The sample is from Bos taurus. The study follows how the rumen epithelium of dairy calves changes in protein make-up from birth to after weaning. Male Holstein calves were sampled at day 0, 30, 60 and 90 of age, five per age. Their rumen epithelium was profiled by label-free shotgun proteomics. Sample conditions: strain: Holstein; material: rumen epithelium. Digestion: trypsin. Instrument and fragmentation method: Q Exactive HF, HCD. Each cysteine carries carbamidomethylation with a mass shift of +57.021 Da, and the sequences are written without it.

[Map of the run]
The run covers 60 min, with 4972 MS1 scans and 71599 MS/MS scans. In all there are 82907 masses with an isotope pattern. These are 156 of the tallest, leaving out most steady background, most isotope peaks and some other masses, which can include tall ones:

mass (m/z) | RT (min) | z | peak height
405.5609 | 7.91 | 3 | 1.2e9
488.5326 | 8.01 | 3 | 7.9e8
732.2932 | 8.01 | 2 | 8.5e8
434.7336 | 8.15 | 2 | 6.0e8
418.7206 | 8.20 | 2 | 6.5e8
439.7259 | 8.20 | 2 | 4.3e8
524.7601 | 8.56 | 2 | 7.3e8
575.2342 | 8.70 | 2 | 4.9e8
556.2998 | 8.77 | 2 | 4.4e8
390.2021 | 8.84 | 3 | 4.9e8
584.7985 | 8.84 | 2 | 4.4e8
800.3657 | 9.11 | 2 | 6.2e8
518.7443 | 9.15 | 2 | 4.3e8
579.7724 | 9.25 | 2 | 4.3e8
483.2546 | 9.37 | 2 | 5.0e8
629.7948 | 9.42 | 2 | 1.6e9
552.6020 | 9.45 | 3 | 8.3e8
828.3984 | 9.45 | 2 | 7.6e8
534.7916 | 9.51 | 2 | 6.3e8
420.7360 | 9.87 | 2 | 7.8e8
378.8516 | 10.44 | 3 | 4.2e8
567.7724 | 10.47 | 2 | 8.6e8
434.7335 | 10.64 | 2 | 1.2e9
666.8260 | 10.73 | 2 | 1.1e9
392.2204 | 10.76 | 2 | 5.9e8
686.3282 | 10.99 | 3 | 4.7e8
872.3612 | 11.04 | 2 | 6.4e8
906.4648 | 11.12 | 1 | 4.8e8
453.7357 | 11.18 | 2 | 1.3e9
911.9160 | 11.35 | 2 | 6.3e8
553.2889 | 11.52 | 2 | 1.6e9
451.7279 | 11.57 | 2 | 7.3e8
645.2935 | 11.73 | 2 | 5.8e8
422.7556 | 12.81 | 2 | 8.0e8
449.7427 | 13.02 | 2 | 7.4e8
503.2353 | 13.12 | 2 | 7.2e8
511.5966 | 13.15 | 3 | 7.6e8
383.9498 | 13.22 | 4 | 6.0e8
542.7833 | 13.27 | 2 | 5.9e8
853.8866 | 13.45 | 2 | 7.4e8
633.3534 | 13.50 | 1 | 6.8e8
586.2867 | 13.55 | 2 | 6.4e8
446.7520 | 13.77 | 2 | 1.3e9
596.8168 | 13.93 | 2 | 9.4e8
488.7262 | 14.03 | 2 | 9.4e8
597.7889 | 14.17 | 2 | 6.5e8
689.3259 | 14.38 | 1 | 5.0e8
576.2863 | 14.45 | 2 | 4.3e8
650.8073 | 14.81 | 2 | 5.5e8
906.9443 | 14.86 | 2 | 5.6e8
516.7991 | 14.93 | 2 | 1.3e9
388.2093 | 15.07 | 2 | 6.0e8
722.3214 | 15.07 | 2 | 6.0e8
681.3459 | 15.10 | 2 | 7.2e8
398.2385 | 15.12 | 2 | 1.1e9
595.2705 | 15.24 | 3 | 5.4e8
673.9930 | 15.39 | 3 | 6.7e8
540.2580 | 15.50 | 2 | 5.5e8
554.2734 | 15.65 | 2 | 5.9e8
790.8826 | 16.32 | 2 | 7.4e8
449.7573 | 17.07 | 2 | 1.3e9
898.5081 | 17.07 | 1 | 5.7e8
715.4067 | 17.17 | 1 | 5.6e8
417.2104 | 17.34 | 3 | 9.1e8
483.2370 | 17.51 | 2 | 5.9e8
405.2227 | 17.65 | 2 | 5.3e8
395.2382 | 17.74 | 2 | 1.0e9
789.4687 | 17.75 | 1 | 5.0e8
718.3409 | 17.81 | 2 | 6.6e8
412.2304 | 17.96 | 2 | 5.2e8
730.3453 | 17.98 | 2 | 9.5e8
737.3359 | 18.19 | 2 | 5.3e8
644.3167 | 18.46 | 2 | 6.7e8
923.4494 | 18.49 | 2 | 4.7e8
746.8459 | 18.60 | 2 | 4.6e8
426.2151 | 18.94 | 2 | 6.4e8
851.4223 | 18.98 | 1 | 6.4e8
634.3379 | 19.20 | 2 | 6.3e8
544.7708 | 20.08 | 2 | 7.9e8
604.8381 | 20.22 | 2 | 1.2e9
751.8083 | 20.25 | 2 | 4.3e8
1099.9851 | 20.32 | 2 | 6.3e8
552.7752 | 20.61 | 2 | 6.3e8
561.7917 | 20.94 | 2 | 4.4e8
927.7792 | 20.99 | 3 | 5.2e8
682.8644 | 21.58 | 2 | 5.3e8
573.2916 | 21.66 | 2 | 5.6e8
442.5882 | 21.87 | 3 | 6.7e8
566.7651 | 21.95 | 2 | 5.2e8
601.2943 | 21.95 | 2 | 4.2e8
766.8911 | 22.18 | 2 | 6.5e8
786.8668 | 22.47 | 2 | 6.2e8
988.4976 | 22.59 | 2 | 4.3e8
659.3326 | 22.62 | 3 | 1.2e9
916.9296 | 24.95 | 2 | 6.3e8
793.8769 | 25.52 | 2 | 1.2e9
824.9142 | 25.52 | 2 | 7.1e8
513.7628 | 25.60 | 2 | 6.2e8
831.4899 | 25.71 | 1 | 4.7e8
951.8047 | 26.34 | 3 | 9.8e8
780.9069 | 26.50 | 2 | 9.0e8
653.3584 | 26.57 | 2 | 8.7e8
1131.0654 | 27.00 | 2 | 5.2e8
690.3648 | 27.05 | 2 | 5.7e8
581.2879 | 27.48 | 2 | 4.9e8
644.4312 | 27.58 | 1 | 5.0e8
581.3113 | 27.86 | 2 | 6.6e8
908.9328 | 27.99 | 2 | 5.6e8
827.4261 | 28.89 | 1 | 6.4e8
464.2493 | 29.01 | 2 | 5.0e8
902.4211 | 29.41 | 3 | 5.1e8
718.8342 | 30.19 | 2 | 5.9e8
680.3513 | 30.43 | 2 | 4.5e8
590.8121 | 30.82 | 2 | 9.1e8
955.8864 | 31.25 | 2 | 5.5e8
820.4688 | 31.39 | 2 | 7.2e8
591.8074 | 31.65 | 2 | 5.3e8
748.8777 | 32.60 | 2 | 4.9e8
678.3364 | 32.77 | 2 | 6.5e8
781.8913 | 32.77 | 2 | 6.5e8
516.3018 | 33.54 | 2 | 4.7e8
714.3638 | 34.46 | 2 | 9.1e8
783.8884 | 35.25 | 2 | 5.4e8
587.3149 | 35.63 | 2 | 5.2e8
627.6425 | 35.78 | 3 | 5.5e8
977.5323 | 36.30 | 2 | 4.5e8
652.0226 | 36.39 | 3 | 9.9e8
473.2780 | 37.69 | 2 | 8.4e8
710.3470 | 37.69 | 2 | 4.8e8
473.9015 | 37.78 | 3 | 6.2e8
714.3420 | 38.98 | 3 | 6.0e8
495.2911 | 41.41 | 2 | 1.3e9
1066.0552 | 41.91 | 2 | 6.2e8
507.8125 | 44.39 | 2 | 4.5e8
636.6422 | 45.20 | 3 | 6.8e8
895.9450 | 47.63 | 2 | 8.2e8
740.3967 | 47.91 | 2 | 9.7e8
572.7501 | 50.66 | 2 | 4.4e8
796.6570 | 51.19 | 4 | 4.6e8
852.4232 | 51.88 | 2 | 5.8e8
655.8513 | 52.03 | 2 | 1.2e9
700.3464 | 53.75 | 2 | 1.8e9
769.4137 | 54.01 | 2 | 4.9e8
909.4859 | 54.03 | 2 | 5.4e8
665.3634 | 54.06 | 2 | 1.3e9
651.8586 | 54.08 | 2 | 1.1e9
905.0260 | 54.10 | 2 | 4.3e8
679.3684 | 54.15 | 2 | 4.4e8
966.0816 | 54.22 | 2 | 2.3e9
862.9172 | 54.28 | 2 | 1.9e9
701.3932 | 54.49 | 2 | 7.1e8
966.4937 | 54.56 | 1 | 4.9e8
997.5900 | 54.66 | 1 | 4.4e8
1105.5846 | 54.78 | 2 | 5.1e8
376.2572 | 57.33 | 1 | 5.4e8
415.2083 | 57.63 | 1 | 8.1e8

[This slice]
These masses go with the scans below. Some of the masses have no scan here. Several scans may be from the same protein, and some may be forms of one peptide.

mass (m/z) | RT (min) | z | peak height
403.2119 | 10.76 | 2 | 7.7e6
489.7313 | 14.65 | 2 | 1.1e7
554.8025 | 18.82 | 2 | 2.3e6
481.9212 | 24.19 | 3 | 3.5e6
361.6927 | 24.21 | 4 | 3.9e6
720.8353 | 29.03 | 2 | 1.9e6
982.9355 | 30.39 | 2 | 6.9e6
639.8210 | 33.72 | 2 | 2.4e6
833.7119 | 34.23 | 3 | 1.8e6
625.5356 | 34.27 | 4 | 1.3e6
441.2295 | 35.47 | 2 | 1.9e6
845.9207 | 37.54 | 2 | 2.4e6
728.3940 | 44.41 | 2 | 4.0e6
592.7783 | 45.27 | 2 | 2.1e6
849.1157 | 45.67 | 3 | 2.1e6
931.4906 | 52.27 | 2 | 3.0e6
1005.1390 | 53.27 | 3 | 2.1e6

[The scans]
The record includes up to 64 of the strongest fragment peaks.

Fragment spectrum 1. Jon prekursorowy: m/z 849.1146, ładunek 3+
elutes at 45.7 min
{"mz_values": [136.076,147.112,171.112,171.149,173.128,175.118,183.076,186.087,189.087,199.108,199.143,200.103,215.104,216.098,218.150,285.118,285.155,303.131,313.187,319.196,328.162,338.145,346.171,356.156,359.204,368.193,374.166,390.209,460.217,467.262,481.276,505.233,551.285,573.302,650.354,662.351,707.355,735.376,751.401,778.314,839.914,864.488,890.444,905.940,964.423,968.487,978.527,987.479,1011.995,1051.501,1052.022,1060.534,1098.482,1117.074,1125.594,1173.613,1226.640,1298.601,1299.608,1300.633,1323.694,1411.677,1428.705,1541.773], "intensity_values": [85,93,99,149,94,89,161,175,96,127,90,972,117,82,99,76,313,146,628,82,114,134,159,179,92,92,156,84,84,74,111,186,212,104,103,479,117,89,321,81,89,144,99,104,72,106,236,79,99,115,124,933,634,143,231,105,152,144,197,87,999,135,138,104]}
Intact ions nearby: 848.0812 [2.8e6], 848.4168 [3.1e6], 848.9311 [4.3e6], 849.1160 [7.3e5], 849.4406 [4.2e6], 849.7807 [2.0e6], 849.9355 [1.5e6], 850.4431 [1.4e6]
Putative peptide: AQLLPSGVTHLEFQRPQGFEYK
Match confidence: probable
Not ruled out: none
From: NAD(P)H oxidase (H2O2-forming) (DUOX2, E1BMS3)
Peak annotations:
136.08  imm Y
147.11  y1
183.08  b2-NH3
200.10  b2
313.19  b3
650.35  b7-NH3
839.91  y13(2+)
890.44  y14(2+)
968.49  y16(2+)
1012.00  y17(2+)
1052.02  y18-NH3(2+)
1060.53  y18(2+)
1117.07  y19(2+)
1173.61  y20(2+)
1541.77  y12
Probable co-eluting peptide: STGGAPTFNITVTMTAK (2+), giving b2 189.09, y2 218.15, b4 303.13, y3 319.20, b5 374.17, y5 551.29, y7 751.40, y8 864.49, y9 978.53, y10 1125.59, y11 1226.64, y12 1323.69

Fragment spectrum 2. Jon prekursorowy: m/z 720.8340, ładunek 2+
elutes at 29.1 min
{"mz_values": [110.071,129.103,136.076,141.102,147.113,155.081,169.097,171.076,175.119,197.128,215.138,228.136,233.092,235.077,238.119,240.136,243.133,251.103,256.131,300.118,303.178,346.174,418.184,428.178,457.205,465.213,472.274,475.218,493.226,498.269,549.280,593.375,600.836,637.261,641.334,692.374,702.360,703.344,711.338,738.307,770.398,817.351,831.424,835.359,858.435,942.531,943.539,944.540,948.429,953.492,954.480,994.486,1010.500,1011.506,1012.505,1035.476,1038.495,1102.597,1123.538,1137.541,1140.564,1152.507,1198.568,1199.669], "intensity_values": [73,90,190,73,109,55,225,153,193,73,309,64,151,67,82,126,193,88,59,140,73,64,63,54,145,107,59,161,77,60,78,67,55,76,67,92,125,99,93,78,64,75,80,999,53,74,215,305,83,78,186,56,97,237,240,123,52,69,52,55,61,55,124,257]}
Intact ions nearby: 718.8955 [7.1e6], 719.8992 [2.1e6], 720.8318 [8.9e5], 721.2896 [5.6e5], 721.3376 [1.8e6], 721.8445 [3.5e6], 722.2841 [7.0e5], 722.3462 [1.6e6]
Putative peptide: EIYSLPTGDSCAK
Match confidence: secure
Not ruled out: none
From: NAD(P)H oxidase (H2O2-forming) (DUOX2, E1BMS3)
Peak annotations:
129.10  y1-H2O
136.08  imm Y
147.11  y1
215.14  a2
238.12  int PTG-H2O
243.13  b2
256.13  int PTG
418.18  y8(2+)
465.21  y4
475.22  b4-H2O
493.23  b4
637.26  y6
738.31  y7
817.35  y8-H2O
835.36  y8
1035.48  y10

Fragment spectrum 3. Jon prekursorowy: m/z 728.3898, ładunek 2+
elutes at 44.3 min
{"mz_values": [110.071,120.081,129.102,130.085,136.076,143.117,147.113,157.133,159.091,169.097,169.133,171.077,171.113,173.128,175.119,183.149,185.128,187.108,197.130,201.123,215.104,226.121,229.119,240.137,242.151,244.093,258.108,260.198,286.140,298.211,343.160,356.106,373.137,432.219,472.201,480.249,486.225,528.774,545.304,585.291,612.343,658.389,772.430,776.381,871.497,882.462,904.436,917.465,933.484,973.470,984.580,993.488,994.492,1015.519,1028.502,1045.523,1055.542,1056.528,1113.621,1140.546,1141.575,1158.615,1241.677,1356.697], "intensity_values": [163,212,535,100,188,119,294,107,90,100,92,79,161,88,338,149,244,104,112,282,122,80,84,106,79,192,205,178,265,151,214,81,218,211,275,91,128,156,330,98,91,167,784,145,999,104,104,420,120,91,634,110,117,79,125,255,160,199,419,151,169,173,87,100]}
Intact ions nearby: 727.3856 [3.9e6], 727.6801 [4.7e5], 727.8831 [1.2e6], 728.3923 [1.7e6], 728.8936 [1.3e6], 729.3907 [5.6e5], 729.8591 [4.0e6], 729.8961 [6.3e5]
Putative peptide: VDQEIVNIIQER
Match confidence: secure
Not ruled out: none
From: NADH dehydrogenase [ubiquinone] 1 beta subcomplex subunit 10 (NDUFB10, Q02373)
Peak annotations:
175.12  y1
187.11  a2
215.10  b2
343.16  b3
373.14  int DQE
432.22  y3
472.20  b4
545.30  y4
585.29  b5
612.34  y10-H2O(2+)
658.39  y5
772.43  y6
871.50  y7
984.58  y8
1113.62  y9
1241.68  y10
1356.70  y11

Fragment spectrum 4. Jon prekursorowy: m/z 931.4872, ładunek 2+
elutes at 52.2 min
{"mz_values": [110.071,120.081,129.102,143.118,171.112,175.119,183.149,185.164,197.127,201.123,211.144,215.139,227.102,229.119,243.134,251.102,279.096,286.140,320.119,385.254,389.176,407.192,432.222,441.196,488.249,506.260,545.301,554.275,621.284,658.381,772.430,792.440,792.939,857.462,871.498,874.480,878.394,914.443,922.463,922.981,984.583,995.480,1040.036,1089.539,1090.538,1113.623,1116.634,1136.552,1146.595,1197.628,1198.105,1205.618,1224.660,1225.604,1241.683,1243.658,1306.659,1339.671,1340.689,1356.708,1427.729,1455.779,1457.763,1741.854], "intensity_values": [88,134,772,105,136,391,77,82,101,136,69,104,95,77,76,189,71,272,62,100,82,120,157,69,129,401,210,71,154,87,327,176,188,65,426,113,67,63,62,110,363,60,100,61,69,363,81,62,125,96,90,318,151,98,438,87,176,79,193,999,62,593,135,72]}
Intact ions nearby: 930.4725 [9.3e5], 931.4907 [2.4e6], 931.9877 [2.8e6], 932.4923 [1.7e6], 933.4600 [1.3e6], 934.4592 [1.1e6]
Relative to scan 3, this peptide measures about 406.19 Da heavier. Recurring here: that scan's y4, y5, y6, y7, y8, y9, y10 and y11. Moved by the same mass: scan 3's b2 to 621.28 (b5 here), b4 to 878.39 (b7 here).
Putative peptide: DYKVDQEIVNIIQER
Match confidence: secure
Not ruled out: none
From: NADH dehydrogenase [ubiquinone] 1 beta subcomplex subunit 10 (NDUFB10, Q02373)
Peak annotations:
175.12  y1
215.14  int EI-CO
243.13  int EI
251.10  a2
279.10  b2
407.19  b3
432.22  y3
488.25  b4-H2O
506.26  b4
545.30  y4
621.28  b5
658.38  y5
772.43  y6
792.44  y13(2+)
792.94  y13(2+)+i
871.50  y7
878.39  b7
984.58  y8
1090.54  b9
1113.62  y9
1224.66  y10-NH3
1241.68  y10
1339.67  y11-NH3
1356.71  y11
1455.78  y12

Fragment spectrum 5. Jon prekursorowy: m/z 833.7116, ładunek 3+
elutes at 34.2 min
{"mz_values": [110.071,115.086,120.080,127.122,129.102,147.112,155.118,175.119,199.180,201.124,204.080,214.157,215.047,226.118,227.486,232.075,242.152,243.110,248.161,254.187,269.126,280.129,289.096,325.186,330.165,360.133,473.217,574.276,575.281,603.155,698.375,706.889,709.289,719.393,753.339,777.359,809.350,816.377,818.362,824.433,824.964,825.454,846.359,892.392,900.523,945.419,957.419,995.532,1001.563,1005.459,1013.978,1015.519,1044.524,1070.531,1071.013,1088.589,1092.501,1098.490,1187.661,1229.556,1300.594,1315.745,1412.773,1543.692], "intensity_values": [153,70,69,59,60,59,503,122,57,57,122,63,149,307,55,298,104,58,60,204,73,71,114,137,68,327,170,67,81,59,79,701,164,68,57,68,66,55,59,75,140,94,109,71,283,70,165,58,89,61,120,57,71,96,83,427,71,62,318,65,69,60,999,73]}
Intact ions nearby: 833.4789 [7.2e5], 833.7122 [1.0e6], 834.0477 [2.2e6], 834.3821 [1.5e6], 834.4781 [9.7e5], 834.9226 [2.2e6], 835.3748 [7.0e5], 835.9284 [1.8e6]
Putative peptide: ACQLINQQDQAHFVHHYENF
Match confidence: secure
Not ruled out: none
From: NAD(P)H oxidase (H2O2-forming) (DUOX2, E1BMS3)
Peak annotations:
110.07  imm H
120.08  imm F
204.08  a2
232.08  b2
280.13  y2
360.13  b3
473.22  b4
709.29  y5
846.36  y6
945.42  y7
957.42  y15(2+)
1005.46  y16-NH3(2+)
1013.98  y16(2+)
1092.50  y8
1229.56  y9
1300.59  y10
1543.69  y12

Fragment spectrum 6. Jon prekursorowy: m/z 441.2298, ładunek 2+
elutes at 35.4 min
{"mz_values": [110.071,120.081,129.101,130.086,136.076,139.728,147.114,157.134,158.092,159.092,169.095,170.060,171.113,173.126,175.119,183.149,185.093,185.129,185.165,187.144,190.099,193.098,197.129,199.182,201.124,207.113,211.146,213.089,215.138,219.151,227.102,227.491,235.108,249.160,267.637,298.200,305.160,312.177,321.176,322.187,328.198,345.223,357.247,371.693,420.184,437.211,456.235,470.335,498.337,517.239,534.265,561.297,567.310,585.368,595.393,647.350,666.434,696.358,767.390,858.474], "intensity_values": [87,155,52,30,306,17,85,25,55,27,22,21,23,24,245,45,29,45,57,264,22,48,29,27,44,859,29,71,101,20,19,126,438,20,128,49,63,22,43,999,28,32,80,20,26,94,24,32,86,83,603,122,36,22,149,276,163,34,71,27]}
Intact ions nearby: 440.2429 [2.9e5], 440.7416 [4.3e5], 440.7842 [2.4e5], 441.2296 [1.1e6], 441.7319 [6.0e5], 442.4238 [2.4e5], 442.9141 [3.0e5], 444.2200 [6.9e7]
Putative peptide: AYLPDFR
Match confidence: secure
Not ruled out: none
From: GDP-L-fucose synthase (GFUS, A0A3S5ZPJ7)
Peak annotations:
120.08  imm F
136.08  imm Y
158.09  y1-NH3
175.12  y1
185.09  int PD-CO
207.11  a2
213.09  int PD
235.11  b2
267.64  y4(2+)
305.16  y2-NH3
322.19  y2
420.18  y3-NH3
437.21  y3
517.24  y4-NH3
534.27  y4
647.35  y5

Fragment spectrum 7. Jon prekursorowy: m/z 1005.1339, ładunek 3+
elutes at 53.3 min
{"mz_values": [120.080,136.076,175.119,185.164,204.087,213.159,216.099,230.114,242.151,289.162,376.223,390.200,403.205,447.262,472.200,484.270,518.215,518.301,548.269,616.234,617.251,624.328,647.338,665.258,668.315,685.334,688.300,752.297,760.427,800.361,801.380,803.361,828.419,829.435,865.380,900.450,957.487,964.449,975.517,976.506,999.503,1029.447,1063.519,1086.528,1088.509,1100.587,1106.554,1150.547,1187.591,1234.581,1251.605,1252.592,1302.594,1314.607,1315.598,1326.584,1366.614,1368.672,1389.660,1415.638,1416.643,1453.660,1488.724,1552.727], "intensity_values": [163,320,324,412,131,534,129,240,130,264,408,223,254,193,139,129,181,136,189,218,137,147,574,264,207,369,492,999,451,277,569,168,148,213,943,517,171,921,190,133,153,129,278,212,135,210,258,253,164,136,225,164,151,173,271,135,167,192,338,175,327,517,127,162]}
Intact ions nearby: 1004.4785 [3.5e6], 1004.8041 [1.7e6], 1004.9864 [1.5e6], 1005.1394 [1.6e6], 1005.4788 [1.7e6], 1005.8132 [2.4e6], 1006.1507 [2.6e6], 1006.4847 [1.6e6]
Putative peptide: MGPSNVVPGDSMQLAITGGN(deam)EEGFFTTQK
Match confidence: favoured
Not ruled out: MGPSNVVPGDSMQLAITGGNEEGFFTTQK picked at isotope +1, outside chance
The extra dalton could be deamidation or an isotope peak.
From: Fibulin-1 (FBLN1, A0AAA9TLZ1), if the peptide is right
Peak annotations (top candidate):
120.08  imm F
376.22  y3
624.33  y5
668.32  b7-NH3
685.33  b7
828.42  y7
957.49  y8
1086.53  y9
1315.60  y12
1416.64  y13

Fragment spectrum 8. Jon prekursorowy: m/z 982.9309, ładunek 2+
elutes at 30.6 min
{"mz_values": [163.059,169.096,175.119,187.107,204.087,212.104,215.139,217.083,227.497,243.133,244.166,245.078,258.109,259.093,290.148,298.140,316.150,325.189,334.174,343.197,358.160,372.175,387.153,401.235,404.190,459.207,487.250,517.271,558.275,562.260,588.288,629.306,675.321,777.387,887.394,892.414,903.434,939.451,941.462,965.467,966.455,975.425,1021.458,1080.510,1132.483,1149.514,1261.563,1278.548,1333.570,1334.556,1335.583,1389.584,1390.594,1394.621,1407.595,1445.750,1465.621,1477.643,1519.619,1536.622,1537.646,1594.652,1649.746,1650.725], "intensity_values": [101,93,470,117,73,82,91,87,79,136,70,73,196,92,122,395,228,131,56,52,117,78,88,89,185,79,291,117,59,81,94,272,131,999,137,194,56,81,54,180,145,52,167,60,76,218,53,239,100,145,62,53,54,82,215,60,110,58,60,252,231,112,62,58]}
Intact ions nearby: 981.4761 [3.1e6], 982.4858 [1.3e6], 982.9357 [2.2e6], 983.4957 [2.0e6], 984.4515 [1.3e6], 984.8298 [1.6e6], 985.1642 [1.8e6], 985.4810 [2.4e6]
Putative peptide: VSEIEEEQEDPYLNDR
Match confidence: probable
Not ruled out: none
From: Fibulin-1 (FBLN1, A0AAA9TLZ1)
Peak annotations:
169.10  b2-H2O
175.12  y1
187.11  b2
215.14  int EI-CO
217.08  int SE
243.13  int EI
245.08  int ED
258.11  int EQ
259.09  int EE
290.15  y2
298.14  b3-H2O
316.15  b3
372.18  int EIE
387.15  int EEQ
404.19  y3
459.21  int SEIE
517.27  y4
558.28  b5
777.39  y6
892.41  y7
1021.46  y8
1132.48  y9-NH3
1149.51  y9
1278.55  y10
1389.58  y11-H2O
1390.59  y11-H2O+i
1407.60  y11
1519.62  y12-NH3
1536.62  y12
1649.75  y13

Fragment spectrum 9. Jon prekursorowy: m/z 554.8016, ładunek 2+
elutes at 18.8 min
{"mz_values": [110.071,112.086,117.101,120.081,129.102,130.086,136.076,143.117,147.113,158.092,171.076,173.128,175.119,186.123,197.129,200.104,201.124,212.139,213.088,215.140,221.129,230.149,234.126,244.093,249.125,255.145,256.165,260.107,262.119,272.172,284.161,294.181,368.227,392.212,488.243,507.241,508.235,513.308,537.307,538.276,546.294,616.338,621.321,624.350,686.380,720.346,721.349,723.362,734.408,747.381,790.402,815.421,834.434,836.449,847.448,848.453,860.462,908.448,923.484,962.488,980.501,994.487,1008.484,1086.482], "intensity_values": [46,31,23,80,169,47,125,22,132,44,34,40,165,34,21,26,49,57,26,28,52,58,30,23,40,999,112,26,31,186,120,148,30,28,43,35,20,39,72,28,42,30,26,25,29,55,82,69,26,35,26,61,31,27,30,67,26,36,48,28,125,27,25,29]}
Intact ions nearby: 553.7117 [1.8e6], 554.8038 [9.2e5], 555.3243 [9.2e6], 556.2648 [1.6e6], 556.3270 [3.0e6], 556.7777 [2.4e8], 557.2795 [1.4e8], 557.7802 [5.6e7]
Putative peptide: KGSLSVNEFK
Match confidence: secure
Not ruled out: none
From: Protein S100-A13 (S100A13, P79342)
Peak annotations:
120.08  imm F
129.10  y1-H2O
130.09  y1-NH3
147.11  y1
173.13  int SL-CO
186.12  b2
201.12  int SL
244.09  int NE
255.15  b3-H2O
294.18  y2
368.23  b4-H2O
546.29  prec-NH3(2+)
686.38  b7
723.36  y6
815.42  b8
836.45  y7
923.48  y8
962.49  b9
980.50  y9

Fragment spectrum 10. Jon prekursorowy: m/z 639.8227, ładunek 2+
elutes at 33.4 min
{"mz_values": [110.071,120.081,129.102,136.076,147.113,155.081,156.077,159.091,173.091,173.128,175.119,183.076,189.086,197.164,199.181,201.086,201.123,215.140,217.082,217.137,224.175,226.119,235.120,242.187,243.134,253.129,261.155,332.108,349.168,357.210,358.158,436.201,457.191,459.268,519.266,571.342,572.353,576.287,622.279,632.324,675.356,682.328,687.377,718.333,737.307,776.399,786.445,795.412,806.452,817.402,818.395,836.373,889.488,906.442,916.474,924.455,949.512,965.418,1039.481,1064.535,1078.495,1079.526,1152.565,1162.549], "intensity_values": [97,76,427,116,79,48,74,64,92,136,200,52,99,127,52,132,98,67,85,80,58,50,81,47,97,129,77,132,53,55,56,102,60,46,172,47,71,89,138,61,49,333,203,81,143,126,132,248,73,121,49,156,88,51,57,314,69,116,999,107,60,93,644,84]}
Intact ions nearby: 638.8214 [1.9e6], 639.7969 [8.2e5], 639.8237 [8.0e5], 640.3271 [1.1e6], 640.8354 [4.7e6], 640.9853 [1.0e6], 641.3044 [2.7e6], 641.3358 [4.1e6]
Putative peptide: SSGSALTVWGTGR
Match confidence: probable
Not ruled out: none
From: GDP-L-fucose synthase (GFUS, A0A3S5ZPJ7)
Peak annotations:
159.09  imm W
175.12  y1
576.29  y5
675.36  y6
776.40  y7
889.49  y8

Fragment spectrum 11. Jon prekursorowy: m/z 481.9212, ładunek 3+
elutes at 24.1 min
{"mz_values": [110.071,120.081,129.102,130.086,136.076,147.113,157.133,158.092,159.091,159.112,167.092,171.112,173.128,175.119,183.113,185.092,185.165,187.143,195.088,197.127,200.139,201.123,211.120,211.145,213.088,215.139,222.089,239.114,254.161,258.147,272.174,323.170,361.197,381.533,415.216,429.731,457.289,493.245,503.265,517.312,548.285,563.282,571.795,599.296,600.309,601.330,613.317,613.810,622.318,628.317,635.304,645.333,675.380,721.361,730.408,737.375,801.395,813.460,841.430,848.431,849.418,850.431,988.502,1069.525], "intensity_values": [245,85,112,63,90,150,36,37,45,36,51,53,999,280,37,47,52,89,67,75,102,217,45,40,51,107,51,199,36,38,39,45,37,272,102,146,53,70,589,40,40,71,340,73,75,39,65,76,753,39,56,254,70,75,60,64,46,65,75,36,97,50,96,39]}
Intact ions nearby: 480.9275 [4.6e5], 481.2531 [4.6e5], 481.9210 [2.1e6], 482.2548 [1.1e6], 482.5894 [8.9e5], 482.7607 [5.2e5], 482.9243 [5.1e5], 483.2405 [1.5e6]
Putative peptide: SITHFGRPPFER
Match confidence: secure
Not ruled out: none
From: NAD(P)H oxidase (H2O2-forming) (DUOX2, E1BMS3)
Peak annotations:
110.07  imm H
120.08  imm F
158.09  y1-NH3
173.13  a2
175.12  y1
183.11  b2-H2O
187.14  int IT-CO
197.13  int IT-H2O
201.12  b2
211.12  int TH-CO
215.14  int IT
239.11  int TH
254.16  int RP
323.17  y5(2+)
361.20  int FGR
381.53  y9(3+)
415.22  y10(3+)
429.73  y7(2+)
503.27  y8(2+)
548.29  y4
563.28  y9-NH3(2+)
571.80  y9(2+)
613.32  y10-H2O(2+)
613.81  y10-NH3(2+)
622.32  y10(2+)
645.33  y5
841.43  y7-NH3
988.50  y8-NH3

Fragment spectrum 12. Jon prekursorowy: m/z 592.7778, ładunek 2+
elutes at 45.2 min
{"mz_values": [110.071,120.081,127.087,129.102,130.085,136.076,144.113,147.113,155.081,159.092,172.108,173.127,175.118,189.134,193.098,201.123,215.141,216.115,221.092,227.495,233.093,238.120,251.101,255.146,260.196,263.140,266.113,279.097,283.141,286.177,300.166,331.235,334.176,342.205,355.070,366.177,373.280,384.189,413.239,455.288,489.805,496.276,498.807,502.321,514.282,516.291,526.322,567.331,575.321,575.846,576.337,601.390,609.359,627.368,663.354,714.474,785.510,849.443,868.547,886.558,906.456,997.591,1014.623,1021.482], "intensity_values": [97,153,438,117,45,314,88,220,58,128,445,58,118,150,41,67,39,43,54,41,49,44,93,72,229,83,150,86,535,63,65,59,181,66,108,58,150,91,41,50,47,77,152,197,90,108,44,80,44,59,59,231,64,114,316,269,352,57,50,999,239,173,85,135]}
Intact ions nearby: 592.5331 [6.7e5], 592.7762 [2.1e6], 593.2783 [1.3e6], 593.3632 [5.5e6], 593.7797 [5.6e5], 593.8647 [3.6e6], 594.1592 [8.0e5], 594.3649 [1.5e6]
Putative peptide: YDGWFNNLR
Match confidence: secure
Not ruled out: none
From: NAD(P)H oxidase (H2O2-forming) (DUOX2, E1BMS3)
Peak annotations:
120.08  imm F
136.08  imm Y
159.09  imm W
175.12  y1
251.10  a2
279.10  b2
516.29  y4
663.35  y5
849.44  y6
906.46  y7
1021.48  y8

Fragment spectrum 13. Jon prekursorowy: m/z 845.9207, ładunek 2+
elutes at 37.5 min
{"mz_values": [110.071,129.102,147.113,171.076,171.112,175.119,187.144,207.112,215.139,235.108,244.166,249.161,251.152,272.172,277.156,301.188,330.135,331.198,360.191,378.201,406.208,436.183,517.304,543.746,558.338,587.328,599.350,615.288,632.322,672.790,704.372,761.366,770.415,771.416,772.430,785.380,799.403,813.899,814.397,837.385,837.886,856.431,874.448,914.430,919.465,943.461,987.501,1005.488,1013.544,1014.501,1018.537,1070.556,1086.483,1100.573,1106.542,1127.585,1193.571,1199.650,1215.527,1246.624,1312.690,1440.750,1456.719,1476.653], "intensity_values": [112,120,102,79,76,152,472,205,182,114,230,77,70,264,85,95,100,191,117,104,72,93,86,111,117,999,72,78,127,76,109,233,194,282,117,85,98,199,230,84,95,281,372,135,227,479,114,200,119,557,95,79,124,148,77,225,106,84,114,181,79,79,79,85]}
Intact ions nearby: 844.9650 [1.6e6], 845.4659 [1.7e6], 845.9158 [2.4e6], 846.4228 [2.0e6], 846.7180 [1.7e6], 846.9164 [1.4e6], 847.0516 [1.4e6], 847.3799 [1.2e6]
Putative peptide: SFSGGQLASGPDPAFPR
Match confidence: probable
Not ruled out: none
From: NAD(P)H oxidase (H2O2-forming) (DUOX2, E1BMS3)
Peak annotations:
175.12  y1
207.11  a2
235.11  b2
272.17  y2
436.18  b5
587.33  y5
799.40  y7
856.43  y8
943.46  y9
1014.50  y10
1086.48  b12-H2O
1127.59  y11
1456.72  y15
Probable co-eluting peptide: TIDDPMVSQGLQCVK (2+), giving y1 147.11, b2 215.14, y6 704.37, y8 919.47, y9 1018.54, y11 1246.62

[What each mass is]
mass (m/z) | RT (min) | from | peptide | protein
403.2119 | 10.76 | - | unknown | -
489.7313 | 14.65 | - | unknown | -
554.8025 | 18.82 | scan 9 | KGSLSVNEFK | S100A13
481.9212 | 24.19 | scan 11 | SITHFGRPPFER | DUOX2
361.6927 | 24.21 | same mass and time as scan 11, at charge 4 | SITHFGRPPFER | DUOX2
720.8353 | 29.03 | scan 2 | EIYSLPTGDSCAK | DUOX2
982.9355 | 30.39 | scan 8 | VSEIEEEQEDPYLNDR | FBLN1
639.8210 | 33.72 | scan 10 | SSGSALTVWGTGR | GFUS
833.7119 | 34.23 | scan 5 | ACQLINQQDQAHFVHHYENF | DUOX2
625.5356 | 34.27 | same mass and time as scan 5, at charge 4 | ACQLINQQDQAHFVHHYENF | DUOX2
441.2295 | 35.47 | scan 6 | AYLPDFR | GFUS
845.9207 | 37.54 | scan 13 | SFSGGQLASGPDPAFPR | DUOX2
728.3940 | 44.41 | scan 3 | VDQEIVNIIQER | NDUFB10
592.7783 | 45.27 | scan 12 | YDGWFNNLR | DUOX2
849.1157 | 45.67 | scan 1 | AQLLPSGVTHLEFQRPQGFEYK | DUOX2
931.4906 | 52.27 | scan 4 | DYKVDQEIVNIIQER | NDUFB10
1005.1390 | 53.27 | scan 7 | MGPSNVVPGDSMQLAITGGN(deam)EEGFFTTQK (uncertain) | FBLN1, if the peptide is right

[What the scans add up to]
- Scans 1, 2, 5, 11, 12 and 13: 6 peptides of NAD(P)H oxidase (H2O2-forming) (DUOX2, E1BMS3). These scans cover residues 38-46, 197-213, 1274-1295, 1342-1354, 1483-1494 and 1526-1545 of its 1545 residues.
- Scans 3 and 4: 2 peptides of NADH dehydrogenase [ubiquinone] 1 beta subcomplex subunit 10 (NDUFB10, Q02373). These scans cover residues 95-109 of its 176 residues.
- Scans 6 and 10: 2 peptides of GDP-L-fucose synthase (GFUS, A0A3S5ZPJ7). These scans cover residues 296-308 and 387-393 of its 417 residues.